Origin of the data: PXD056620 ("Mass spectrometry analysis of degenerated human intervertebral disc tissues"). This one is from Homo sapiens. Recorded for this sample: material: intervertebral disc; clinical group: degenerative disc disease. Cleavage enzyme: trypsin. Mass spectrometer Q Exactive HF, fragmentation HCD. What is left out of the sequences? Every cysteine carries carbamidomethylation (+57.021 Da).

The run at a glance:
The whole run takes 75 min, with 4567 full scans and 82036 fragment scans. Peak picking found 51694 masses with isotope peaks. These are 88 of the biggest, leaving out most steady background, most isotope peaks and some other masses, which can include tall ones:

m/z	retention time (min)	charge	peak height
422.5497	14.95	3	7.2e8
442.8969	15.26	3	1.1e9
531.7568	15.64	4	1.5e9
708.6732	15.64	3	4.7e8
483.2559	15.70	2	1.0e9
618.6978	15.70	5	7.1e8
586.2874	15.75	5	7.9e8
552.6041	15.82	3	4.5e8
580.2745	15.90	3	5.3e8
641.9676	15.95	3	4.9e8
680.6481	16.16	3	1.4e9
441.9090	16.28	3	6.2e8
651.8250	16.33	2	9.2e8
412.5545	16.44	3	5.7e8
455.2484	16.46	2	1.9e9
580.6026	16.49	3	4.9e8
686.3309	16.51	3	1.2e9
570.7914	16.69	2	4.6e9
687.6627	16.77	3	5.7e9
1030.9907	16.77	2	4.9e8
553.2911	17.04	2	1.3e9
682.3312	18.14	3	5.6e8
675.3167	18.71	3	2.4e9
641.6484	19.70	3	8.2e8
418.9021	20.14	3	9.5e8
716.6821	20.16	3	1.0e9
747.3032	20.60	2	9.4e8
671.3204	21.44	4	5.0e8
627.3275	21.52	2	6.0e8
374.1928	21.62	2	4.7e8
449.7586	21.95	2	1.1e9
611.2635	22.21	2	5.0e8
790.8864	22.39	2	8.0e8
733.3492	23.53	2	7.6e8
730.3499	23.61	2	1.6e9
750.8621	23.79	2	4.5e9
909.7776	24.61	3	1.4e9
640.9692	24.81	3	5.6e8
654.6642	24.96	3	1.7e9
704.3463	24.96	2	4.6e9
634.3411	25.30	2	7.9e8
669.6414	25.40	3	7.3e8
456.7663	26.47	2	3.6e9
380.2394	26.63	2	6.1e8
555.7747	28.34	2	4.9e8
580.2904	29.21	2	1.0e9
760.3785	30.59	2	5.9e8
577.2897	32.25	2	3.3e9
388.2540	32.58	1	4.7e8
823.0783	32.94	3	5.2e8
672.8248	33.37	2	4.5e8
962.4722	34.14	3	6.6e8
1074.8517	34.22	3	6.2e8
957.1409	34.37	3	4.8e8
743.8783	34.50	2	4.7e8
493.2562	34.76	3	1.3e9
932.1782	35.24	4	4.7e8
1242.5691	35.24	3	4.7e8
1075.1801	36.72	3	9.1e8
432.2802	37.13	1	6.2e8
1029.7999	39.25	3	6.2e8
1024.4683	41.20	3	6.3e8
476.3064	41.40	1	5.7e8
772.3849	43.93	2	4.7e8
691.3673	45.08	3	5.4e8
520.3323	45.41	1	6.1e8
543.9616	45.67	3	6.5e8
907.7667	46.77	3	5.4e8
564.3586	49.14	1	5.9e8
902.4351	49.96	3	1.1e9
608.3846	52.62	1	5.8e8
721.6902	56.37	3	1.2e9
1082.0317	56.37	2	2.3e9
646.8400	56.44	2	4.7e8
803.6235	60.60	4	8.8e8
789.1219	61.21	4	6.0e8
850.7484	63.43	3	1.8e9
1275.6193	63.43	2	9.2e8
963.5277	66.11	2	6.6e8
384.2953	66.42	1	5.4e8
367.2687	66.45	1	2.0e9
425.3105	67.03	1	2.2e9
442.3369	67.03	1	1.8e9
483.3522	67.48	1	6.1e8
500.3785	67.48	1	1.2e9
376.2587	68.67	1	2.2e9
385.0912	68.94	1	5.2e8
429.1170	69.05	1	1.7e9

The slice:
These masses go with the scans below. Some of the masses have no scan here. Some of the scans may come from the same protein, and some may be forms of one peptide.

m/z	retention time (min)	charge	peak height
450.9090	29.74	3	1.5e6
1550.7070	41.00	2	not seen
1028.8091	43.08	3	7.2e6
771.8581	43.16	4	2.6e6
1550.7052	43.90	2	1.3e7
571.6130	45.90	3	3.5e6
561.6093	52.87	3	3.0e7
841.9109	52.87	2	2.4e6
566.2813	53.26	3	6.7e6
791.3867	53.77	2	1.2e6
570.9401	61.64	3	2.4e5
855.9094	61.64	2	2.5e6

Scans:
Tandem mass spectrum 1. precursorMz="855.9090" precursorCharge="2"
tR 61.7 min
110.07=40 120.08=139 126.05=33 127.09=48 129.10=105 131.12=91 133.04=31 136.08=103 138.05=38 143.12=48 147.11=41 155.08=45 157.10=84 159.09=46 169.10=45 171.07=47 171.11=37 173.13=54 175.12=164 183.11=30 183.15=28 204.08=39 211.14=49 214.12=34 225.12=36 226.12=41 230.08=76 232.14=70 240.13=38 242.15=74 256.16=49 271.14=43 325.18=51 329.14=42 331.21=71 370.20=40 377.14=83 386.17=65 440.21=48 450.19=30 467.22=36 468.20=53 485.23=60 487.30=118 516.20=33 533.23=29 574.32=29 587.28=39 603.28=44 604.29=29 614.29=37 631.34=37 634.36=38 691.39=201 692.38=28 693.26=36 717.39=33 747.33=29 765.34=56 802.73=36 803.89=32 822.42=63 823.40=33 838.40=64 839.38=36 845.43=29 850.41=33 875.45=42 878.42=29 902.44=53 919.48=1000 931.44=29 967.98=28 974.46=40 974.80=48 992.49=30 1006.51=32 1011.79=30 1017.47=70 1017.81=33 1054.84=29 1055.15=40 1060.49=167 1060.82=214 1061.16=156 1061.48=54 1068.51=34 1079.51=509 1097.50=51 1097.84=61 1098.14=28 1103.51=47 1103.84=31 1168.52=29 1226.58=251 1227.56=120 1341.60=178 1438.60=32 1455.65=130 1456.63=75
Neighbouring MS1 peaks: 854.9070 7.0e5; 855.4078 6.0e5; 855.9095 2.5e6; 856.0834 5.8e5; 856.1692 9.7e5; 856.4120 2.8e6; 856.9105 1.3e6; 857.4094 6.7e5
Peptide: VGVNDFCPMGFGVK(+27.99)R (fairly confident, 90%)
Protein: Biglycan (BGN, P21810)
Marked peaks: y8 at 919.48, y9 at 1079.51, y10 at 1226.58, y6 at 691.39, y11 at 1341.60, y1 at 175.12, imm. F at 120.08, y12 at 1455.65, y4 at 487.30, a2 at 129.10, b2 at 157.10, int. NDF at 377.14, int. ND at 230.08, y2 at 331.21, int. GVND at 386.17, y7 at 822.42, b5 at 485.23, b5-NH3 at 468.20, b3 at 256.16, int. VND at 329.14, b4 at 370.20, b6-H2O at 614.29, b5-H2O at 467.22, int. VN at 214.12, imm. C(cam) at 133.04

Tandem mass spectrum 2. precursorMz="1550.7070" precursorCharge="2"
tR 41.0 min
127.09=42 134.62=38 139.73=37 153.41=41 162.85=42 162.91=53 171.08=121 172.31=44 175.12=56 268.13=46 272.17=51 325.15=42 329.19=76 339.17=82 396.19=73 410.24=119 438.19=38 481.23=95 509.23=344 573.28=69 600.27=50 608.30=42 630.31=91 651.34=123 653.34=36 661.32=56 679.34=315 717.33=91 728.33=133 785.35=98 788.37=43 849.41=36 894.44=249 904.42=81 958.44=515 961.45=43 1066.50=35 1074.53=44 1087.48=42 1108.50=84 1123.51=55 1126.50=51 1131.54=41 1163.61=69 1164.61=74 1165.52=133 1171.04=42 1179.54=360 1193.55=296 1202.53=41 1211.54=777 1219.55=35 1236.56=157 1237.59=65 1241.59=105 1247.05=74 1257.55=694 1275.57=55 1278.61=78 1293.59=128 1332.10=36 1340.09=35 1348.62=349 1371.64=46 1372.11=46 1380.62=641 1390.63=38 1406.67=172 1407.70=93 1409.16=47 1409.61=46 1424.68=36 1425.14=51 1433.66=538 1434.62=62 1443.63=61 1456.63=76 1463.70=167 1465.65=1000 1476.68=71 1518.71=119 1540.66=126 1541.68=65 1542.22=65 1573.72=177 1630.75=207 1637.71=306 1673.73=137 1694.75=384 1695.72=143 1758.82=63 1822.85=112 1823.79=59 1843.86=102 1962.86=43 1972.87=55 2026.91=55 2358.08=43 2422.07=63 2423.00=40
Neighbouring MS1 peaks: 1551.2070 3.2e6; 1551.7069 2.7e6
Peptide: GLP(+15.99)GPP(+15.99)GAP(+15.99)GPQGFQGPPGEP(+15.99)GEP(+15.99)GASGPM(+15.99)GPR (leaning, 70%); another sequence or form (doubtful, 30%)
Protein: Collagen alpha-1(I) chain (COL1A1, P02452), if the peptide is right
Marked peaks: y31++ at 1465.65, y25++ at 1211.54, y13 at 1257.55, y29++ at 1380.62, y31-CH4SO++ at 1433.66, y10 at 958.44, y18 at 1694.75, y25-CH4SO++ at 1179.54, y29-CH4SO++ at 1348.62, b8 at 679.34, y17 at 1637.71, y13-CH4SO at 1193.55, y10-CH4SO at 894.44, y18-CH4SO at 1630.75, y17-CH4SO at 1573.72, b15 at 1406.67, b16 at 1463.70, y16 at 1540.66, a8 at 651.34, int. P(+15.99)G at 171.08, prec-CH4SO++ at 1518.71, b20 at 1843.86, y6 at 630.31, y7 at 717.33, int. PP(+15.99)GA at 339.17, b14 at 1278.61, y31-H2O++ at 1456.63, y3 at 329.19, y26++ at 1247.05, int. P(+15.99)GPQ at 396.19, y5 at 573.28, prec-NH3++ at 1542.22, prec-H2O++ at 1541.68, y25 at 2422.07, y15 at 1443.63, y1 at 175.12, b8-H2O at 661.32, y21 at 2026.91, y27++ at 1275.57, y2 at 272.17, y23++ at 1126.50, int. P(+15.99)GPQGF at 600.27, y30++ at 1409.16, int. P(+15.99)GP at 268.13, y29-NH3++ at 1372.11, b12 at 1074.53, y8 at 788.37, y25-CH4SO at 2358.08, y11 at 1087.48, int. GPP(+15.99)G at 325.15, b7 at 608.30, b13 at 1131.54, y25-H2O++ at 1202.53, y7-CH4SO at 653.34, b10 at 849.41, y28++ at 1332.10

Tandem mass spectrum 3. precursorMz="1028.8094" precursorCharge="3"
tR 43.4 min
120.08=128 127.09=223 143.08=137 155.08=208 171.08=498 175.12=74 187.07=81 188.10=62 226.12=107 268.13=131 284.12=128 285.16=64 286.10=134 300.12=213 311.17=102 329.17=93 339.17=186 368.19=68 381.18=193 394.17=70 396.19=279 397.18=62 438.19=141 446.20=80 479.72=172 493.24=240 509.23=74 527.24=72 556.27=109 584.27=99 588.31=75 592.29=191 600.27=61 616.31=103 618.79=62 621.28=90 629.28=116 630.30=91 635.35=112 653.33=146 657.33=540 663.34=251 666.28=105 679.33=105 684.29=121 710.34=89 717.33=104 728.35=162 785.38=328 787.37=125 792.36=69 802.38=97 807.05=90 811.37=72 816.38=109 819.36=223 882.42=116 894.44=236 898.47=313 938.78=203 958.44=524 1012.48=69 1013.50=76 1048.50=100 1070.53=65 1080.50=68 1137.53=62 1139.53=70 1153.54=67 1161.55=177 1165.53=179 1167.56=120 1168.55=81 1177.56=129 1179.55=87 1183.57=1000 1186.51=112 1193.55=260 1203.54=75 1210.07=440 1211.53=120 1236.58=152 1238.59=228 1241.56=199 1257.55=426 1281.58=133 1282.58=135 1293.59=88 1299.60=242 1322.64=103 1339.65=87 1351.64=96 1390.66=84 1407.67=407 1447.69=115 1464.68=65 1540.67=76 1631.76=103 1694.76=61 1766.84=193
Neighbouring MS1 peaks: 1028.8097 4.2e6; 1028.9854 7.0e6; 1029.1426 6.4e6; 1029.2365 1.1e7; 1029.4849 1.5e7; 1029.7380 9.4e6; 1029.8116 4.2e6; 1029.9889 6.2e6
Peptide: GLP(+15.99)GPPGAP(+15.99)GPQGFQGPPGEP(+15.99)GEP(+15.99)GASGPM(+15.99)GPR (doubtful, 15%); GLP(+15.99)GPPGAP(+15.99)GPQGFQGPPGEP(+15.99)GEP(+15.99)GASGP(+15.99)MGPR (doubtful, 5%); GLP(+15.99)GPPGAP(+15.99)GPQGFQGPPGEP(+15.99)GEP(+15.99)GASGPMGP(+15.99)R (doubtful, 5%); GLPGPP(+15.99)GAP(+15.99)GPQGFQGPPGEP(+15.99)GEP(+15.99)GASGPMGP(+15.99)R (doubtful, 5%); another sequence or form (leaning, 70%)
Protein: Collagen alpha-1(I) chain (COL1A1, P02452), if the peptide is right
Marked peaks (best match): y10 at 958.44, y13 at 1257.55, y13-CH4SO at 1193.55, b8 at 663.34, y10-CH4SO at 894.44, y17++ at 819.36, y10++ at 479.72, imm. F at 120.08, y17-CH4SO++ at 787.37, y25++ at 1211.53, y13++ at 629.28, b16 at 1447.69, a8 at 635.35, y7 at 717.33, y6 at 630.30, b15 at 1390.66, y16 at 1540.67, y1 at 175.12, y12-CH4SO at 1080.50

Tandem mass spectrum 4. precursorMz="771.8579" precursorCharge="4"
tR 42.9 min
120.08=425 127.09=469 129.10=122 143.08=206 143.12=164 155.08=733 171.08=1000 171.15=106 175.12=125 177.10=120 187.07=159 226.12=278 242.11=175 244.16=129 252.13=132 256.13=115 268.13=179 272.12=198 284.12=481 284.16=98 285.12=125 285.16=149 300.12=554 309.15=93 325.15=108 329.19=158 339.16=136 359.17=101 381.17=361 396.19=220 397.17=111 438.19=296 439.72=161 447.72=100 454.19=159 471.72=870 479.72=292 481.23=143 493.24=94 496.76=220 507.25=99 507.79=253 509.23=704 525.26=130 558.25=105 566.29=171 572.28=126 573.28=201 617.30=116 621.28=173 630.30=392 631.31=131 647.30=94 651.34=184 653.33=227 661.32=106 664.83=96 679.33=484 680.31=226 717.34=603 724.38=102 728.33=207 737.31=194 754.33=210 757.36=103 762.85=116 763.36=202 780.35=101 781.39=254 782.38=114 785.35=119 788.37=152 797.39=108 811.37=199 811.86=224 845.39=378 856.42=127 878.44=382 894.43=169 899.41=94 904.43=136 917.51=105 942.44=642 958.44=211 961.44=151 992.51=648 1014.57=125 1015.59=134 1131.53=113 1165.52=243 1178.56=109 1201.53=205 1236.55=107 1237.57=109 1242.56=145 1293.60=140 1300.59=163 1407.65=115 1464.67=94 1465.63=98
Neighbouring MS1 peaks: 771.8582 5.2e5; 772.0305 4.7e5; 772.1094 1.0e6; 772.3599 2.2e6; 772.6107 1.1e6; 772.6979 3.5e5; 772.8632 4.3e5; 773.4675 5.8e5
Peptide: GLP(+15.99)GPP(+15.99)GAP(+15.99)GPQGFQGPPGEP(+15.99)GEPGASGPM(+15.99)GPR (doubtful, 35%); another sequence or form (leaning, 65%)
Protein: Collagen alpha-1(I) chain (COL1A1, P02452), if the peptide is right
Marked peaks: y10++ at 471.72, int. P(+15.99)GPP(+15.99)GA at 509.23, y10 at 942.44, y7 at 717.34, int. GEP(+15.99) at 300.12, b8 at 679.33, int. PGE at 284.12, imm. F at 120.08, y6 at 630.30, y10-CH4SO at 878.44, y9 at 845.39, int. P(+15.99)GPP(+15.99) at 381.17, int. PGA at 226.12, y9-CH4SO at 781.39, y7-CH4SO at 653.33, y17++ isotope at 811.86, int. P(+15.99)GPQ at 396.19, y16-NH3++ at 754.33, y5 at 573.28, y17++ at 811.37, a8 at 651.34, int. P(+15.99)GP at 268.13, int. P(+15.99)GA at 242.11, y13++ at 621.28, a2 at 143.12, y10-CH4SO++ at 439.72, int. PGEP(+15.99)G at 454.19, y3 at 329.19, y8 at 788.37, int. PP(+15.99)GA at 339.16, int. GPP at 252.13, y1 at 175.12, y16++ at 762.85, b13 at 1131.53, int. GPP(+15.99)G at 325.15, b8-H2O at 661.32, y7++ at 359.17, b3 at 284.16, int. GPPG at 309.15

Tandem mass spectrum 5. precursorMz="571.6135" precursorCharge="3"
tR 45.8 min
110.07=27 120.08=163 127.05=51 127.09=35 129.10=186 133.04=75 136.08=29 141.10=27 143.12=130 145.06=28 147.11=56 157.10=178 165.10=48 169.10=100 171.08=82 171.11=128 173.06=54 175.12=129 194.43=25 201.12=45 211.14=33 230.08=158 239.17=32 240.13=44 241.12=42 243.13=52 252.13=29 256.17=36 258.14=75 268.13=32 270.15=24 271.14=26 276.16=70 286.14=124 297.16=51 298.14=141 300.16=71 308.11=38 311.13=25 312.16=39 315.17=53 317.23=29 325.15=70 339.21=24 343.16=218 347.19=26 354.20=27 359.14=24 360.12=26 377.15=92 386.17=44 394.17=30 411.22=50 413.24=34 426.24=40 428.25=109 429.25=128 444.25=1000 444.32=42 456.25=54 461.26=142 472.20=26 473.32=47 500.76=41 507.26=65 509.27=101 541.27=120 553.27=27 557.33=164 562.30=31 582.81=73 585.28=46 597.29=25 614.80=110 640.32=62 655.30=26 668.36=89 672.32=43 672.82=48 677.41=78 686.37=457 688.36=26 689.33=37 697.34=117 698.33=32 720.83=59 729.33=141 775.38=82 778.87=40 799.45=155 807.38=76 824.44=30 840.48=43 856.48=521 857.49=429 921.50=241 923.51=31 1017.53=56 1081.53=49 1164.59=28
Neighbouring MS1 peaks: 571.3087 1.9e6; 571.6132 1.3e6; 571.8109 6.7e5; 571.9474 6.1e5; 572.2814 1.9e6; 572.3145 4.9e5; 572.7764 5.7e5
Compared with scan 1, this peptide measures about 2.02 Da heavier. Shared peaks include scan 1's b2, b3 and y1. Moved by the same mass: that scan's y7 to 824.44, y8 to 921.50, y9 to 1081.53.
Peptide: VGVNDFCPM(+15.99)GFGVK(+14.02)R (fairly confident, 85%); another sequence or form (doubtful, 15%)
Protein: Biglycan (BGN, P21810)
Marked peaks: y8-CH4SO at 857.49, y8 at 921.50, a2 at 129.10, b2 at 157.10, imm. F at 120.08, y8++ at 461.26, y12++ at 729.33, y1 at 175.12, y8-CH4SO++ at 429.25, y9++ at 541.27, y12-CH4SO++ at 697.34, y10++ at 614.80, y9-CH4SO++ at 509.27, int. NDF at 377.15, y14-CH4SO++ at 775.38, y6 at 677.41, y14++ at 807.38, imm. C(cam) at 133.04, y11-CH4SO++ at 640.32, y12-NH3++ at 720.83, y9-CH4SO at 1017.53, y9 at 1081.53, y11++ isotope at 672.82, y4 at 473.32, int. GVND at 386.17, y11++ at 672.32, y13++ at 778.87, b3 at 256.17, y7 at 824.44, y2 at 317.23, int. GVN at 271.14, y6++ at 339.21

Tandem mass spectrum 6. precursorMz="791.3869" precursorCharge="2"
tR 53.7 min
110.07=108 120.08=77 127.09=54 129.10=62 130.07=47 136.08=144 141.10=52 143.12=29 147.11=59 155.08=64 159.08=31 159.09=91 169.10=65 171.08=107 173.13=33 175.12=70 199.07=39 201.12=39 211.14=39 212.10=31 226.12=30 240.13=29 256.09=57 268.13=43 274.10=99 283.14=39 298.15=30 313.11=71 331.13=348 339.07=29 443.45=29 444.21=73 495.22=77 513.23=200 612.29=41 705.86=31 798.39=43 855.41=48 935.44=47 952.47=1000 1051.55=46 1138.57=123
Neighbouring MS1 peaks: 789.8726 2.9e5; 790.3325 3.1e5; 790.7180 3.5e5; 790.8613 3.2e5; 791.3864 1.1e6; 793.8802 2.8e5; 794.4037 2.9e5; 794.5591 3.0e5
Peptide: (+27.99)-STGGISVPGPMGPSGPR (fairly confident, 85%); another sequence or form (doubtful, 15%)
Protein: Collagen alpha-1(I) chain (COL1A1, P02452)
Marked peaks: y10 at 952.47, b4 at 331.13, b6-H2O at 513.23, y12 at 1138.57, b3 at 274.10, b5 at 444.21, b4-H2O at 313.11, y1 at 175.12, int. PG at 155.08, b3-H2O at 256.09, int. PG-CO at 127.09, y9 at 855.41, y10-NH3 at 935.44, y8 at 798.39, b7-H2O at 612.29, int. IS at 201.12, b2-H2O at 199.07, int. IS-CO at 173.13, int. TG at 159.08

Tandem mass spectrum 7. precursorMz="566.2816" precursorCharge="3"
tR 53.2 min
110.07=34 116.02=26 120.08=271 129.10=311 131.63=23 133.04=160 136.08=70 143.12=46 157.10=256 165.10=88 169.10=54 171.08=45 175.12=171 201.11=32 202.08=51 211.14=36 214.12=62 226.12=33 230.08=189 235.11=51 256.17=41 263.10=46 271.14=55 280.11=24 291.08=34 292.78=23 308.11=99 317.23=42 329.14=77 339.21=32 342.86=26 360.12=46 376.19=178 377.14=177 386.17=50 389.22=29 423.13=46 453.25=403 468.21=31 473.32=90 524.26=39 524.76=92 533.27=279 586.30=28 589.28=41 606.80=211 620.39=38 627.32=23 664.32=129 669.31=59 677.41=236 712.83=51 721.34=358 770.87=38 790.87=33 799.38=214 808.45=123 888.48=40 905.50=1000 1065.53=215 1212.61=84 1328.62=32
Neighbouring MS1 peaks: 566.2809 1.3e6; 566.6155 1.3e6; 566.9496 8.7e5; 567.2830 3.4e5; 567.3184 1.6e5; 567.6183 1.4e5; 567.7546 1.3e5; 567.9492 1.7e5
Relative to scan 5, the neutral mass is about 16.00 Da lighter. The peaks in common include that scan's b2, b3, y1, y2, y4, y6 and y6++. Shifted by that mass, divided by the ion's charge: scan 5's y7 to 808.45, y8 to 905.50, y8++ to 453.25, y9 to 1065.53, y9++ to 533.27.
Peptide: VGVNDFCPMGFGVK(+14.02)R (fairly confident, 90%)
Protein: Biglycan (BGN, P21810)
Marked peaks: y8 at 905.50, y8++ at 453.25, y12++ at 721.34, a2 at 129.10, y9++ at 533.27, imm. F at 120.08, b2 at 157.10, y6 at 677.41, y9 at 1065.53, y14++ at 799.38, y10++ at 606.80, int. ND at 230.08, int. NDF at 377.14, y1 at 175.12, imm. C(cam) at 133.04, y11++ at 664.32, y7 at 808.45, int. FC at 308.11, y9-NH3++ at 524.76, y4 at 473.32, y10 at 1212.61, int. VND at 329.14, int. VN at 214.12, int. GVN at 271.14, int. ND-CO at 202.08, int. DF-CO at 235.11, y12-NH3++ at 712.83, int. GVND at 386.17, int. DF at 263.10, int. DFC at 423.13, y2 at 317.23, int. PMGFGV at 589.28, b3 at 256.17, y8-NH3 at 888.48, y13++ at 770.87, y5 at 620.39, y14-NH3++ at 790.87, y6++ at 339.21, b5-NH3 at 468.21

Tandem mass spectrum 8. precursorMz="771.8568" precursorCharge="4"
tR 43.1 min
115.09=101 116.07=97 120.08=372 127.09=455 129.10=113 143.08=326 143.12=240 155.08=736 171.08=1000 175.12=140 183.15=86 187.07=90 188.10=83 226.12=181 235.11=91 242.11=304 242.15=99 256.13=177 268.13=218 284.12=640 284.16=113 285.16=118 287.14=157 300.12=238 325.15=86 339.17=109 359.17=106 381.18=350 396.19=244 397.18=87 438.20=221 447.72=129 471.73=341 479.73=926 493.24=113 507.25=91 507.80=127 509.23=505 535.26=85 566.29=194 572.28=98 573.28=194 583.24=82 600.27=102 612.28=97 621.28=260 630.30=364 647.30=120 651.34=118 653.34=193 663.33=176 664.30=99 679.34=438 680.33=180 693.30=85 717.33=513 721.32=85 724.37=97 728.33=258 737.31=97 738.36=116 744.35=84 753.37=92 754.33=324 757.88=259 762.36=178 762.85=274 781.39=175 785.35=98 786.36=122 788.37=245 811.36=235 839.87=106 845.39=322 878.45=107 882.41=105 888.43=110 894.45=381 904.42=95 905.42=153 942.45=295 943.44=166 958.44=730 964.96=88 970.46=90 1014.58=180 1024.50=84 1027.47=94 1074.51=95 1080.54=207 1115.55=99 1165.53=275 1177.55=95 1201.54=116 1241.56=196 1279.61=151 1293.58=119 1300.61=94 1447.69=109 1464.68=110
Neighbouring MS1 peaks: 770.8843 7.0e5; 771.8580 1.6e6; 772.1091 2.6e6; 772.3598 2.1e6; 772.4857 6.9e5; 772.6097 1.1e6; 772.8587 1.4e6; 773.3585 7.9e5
Peptide: GLP(+15.99)GPP(+15.99)GAP(+15.99)GPQGFQGPPGEPGEP(+15.99)GASGPM(+15.99)GPR (doubtful, 35%); another sequence or form (leaning, 65%)
Protein: Collagen alpha-1(I) chain (COL1A1, P02452), if the peptide is right
Marked peaks: y10++ at 479.73, y10 at 958.44, int. PGE at 284.12, y7 at 717.33, b8 at 679.34, imm. F at 120.08, y6 at 630.30, int. P(+15.99)GPP(+15.99) at 381.18, y16-NH3++ at 754.33, y9 at 845.39, int. P(+15.99)GA at 242.11, y16++ at 762.85, y13++ at 621.28, y8 at 788.37, int. P(+15.99)GPQ at 396.19, a2 at 143.12, int. GEP(+15.99) at 300.12, y17++ at 811.36, int. P(+15.99)GPP(+15.99)G at 438.20, int. P(+15.99)GP at 268.13, y13 at 1241.56, y5 at 573.28, y7-CH4SO at 653.34, y9-CH4SO at 781.39, y5++ at 287.14, y1 at 175.12, y10-CH4SO++ at 447.72, b3 at 284.16, int. PP(+15.99)GA at 339.17, y7++ at 359.17, y18++ at 839.87, y13-H2O++ at 612.28, y8-CH4SO at 724.37, b12 at 1074.51, y13-CH4SO at 1177.55, int. GPP(+15.99)G at 325.15

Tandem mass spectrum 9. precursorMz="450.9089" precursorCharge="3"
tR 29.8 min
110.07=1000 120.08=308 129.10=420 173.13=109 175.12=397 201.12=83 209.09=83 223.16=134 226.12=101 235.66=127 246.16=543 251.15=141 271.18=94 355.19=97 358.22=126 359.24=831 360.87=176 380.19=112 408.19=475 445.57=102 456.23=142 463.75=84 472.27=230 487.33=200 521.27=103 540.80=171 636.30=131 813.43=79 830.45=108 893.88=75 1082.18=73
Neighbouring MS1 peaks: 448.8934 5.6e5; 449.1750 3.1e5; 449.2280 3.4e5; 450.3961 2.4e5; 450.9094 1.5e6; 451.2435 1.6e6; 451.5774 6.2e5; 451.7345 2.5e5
Peptide: (+27.99)-ELHLDNNKLAR (fairly confident, 90%)
Protein: Biglycan (BGN, P21810)
Marked peaks: imm. H at 110.07, y3 at 359.24, y2 at 246.16, b3 at 408.19, y1 at 175.12, y8++ at 472.27, y4 at 487.33, y9+++ at 360.87, y9++ at 540.80, int. LH at 251.15, int. LH-CO at 223.16, b5 at 636.30, y4-NH3++ at 235.66, y6++ at 358.22, a3 at 380.19, y7 at 830.45, b4 at 521.27, y8-NH3++ at 463.75, y7-NH3 at 813.43

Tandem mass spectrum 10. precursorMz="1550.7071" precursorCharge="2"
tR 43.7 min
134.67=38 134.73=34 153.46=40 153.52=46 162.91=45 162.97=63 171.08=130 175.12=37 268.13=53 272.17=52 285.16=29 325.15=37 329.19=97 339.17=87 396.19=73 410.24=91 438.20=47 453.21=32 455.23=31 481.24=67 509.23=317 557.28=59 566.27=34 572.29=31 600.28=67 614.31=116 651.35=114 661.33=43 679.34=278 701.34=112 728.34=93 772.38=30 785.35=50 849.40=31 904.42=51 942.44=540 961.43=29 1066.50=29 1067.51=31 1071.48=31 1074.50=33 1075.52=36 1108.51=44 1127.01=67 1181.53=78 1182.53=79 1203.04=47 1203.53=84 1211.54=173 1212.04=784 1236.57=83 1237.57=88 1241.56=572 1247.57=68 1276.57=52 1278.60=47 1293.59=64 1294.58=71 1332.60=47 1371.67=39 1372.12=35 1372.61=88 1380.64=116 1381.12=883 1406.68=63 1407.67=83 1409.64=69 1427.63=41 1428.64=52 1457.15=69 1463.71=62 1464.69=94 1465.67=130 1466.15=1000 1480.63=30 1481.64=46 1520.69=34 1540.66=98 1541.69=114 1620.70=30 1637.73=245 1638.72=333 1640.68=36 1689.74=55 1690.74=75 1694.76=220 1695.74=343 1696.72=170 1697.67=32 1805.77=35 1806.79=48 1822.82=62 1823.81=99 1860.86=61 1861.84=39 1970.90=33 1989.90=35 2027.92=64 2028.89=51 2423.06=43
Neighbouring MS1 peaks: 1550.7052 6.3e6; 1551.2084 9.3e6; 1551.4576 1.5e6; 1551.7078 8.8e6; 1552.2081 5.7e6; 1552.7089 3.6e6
Peptide: GLP(+15.99)GPP(+15.99)GAP(+15.99)GPQGFQGPP(+15.99)GEP(+15.99)GEP(+15.99)GASGPMGPR (leaning, 65%); GLP(+15.99)GP(+15.99)PGAP(+15.99)GPQGFQGPP(+15.99)GEP(+15.99)GEP(+15.99)GASGPMGPR (doubtful, 5%); another sequence or form (doubtful, 30%)
Protein: Collagen alpha-1(I) chain (COL1A1, P02452), if the peptide is right
Marked peaks (best match): y13 at 1241.56, y10 at 942.44, y17 isotope at 1638.72, int. P(+15.99)GPP(+15.99)GA at 509.23, b8 at 679.34, y17 at 1637.73, y18 at 1694.76, y25++ at 1211.54, y31++ at 1465.67, y29++ at 1380.64, y6 at 614.31, a8 at 651.35, prec-H2O++ at 1541.69, y7 at 701.34, y19 isotope at 1823.81, y16 at 1540.66, y3 at 329.19, y29-NH3++ isotope at 1372.61, int. PP(+15.99)GA at 339.17, y25-NH3++ isotope at 1203.53, b15 isotope at 1407.67, int. P(+15.99)GPQ at 396.19, y31-NH3++ at 1457.15, y15-H2O at 1409.64, int. P(+15.99)GPQGF at 600.28, b15 at 1406.68, y19 at 1822.82, b16 at 1463.71, y5 at 557.28, int. P(+15.99)GP at 268.13, y15 isotope at 1428.64, y2 at 272.17, int. P(+15.99)GPP(+15.99)G at 438.20, y25-NH3++ at 1203.04, b14 at 1278.60, b8-H2O at 661.33, y15 at 1427.63, int. GPP(+15.99)G at 325.15, y1 at 175.12, y29-NH3++ at 1372.12, y19-NH3 at 1805.77, b12 at 1074.50, int. P(+15.99)GPQG at 453.21, y11 at 1071.48, b10 at 849.40, y8 at 772.38, y17-NH3 at 1620.70

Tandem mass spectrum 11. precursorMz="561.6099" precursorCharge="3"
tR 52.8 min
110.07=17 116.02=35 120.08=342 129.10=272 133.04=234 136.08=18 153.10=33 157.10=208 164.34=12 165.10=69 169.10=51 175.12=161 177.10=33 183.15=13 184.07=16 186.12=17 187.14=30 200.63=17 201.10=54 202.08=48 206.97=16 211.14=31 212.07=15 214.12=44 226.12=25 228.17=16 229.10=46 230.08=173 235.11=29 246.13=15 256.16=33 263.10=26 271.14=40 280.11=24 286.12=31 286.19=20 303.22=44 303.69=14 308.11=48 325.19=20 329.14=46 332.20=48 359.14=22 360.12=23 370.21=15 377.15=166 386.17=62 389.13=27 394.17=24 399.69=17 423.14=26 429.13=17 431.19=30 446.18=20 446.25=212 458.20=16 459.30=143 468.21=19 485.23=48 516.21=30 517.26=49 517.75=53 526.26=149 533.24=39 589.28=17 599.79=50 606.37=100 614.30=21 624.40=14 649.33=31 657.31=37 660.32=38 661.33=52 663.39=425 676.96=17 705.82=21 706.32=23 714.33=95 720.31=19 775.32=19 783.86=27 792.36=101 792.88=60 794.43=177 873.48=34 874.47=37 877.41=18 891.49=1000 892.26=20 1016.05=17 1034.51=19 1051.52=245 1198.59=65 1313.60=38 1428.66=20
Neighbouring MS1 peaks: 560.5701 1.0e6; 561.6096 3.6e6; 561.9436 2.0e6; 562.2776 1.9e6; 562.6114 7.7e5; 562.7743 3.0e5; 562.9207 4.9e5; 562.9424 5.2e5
Relative to scan 7, this peptide measures about 14.02 Da lighter. Shared peaks include scan 7's b2, b3 and y1. Shifted by that mass, divided by the ion's charge: that scan's y2 to 303.22, y4 to 459.30, y5 to 606.37, y6 to 663.39, y6++ to 332.20.
Peptide: VGVNDFCPMGFGVKR (confident, 99%)
Protein: Biglycan (BGN, P21810)
Marked peaks: y8 at 891.49, y6 at 663.39, imm. F at 120.08, a2 at 129.10, y9 at 1051.52, imm. C(cam) at 133.04, y8++ at 446.25, b2 at 157.10, y7 at 794.43, int. ND at 230.08, int. NDF at 377.15, y1 at 175.12, y9++ at 526.26, y4 at 459.30, y5 at 606.37, y12++ at 714.33, y10 at 1198.59, int. GVND at 386.17, int. PM-CO at 201.10, y9-NH3++ at 517.75, y10++ at 599.79, int. ND-CO at 202.08, y6++ at 332.20, int. FC at 308.11, b5 at 485.23, int. VND at 329.14, int. PM at 229.10, int. VN at 214.12, y2 at 303.22, int. GVN at 271.14, y11 at 1313.60, y8-NH3 at 874.47, y11++ at 657.31, b3 at 256.16, int. PMG at 286.12, int. DF-CO at 235.11, y14-NH3++ at 783.86, int. CPM at 389.13, int. DF at 263.10, int. DFC at 423.14, int. FC-CO at 280.11, y12-NH3++ isotope at 706.32, y12-NH3++ at 705.82, b6-H2O at 614.30, int. VN-CO at 186.12, int. PMGFGV at 589.28, a3 at 228.17, b4 at 370.21, y5++ at 303.69

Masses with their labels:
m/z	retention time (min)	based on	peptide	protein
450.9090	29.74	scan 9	(+27.99)-ELHLDNNKLAR	BGN
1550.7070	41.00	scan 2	GLP(+15.99)GPP(+15.99)GAP(+15.99)GPQGFQGPPGEP(+15.99)GEP(+15.99)GASGPM(+15.99)GPR (uncertain)	COL1A1, if the peptide is right
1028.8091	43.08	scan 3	GLP(+15.99)GPPGAP(+15.99)GPQGFQGPPGEP(+15.99)GEP(+15.99)GASGPM(+15.99)GPR (only a guess)	COL1A1, if the peptide is right
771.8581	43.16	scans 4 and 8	GLP(+15.99)GPP(+15.99)GAP(+15.99)GPQGFQGPPGEPGEP(+15.99)GASGPM(+15.99)GPR (only a guess)	COL1A1, if the peptide is right
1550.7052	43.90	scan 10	GLP(+15.99)GPP(+15.99)GAP(+15.99)GPQGFQGPP(+15.99)GEP(+15.99)GEP(+15.99)GASGPMGPR (uncertain)	COL1A1, if the peptide is right
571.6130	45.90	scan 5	VGVNDFCPM(+15.99)GFGVK(+14.02)R	BGN
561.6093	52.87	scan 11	VGVNDFCPMGFGVKR	BGN
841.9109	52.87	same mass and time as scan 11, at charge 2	VGVNDFCPMGFGVKR	BGN
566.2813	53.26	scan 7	VGVNDFCPMGFGVK(+14.02)R	BGN
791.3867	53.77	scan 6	(+27.99)-STGGISVPGPMGPSGPR	COL1A1
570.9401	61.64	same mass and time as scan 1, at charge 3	VGVNDFCPMGFGVK(+27.99)R	BGN
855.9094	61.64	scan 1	VGVNDFCPMGFGVK(+27.99)R	BGN

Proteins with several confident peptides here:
- Scans 1, 5, 7, 9 and 11: 2 peptides of Biglycan (BGN, P21810). These scans cover residues 281-291 and 315-329 of its 368 residues.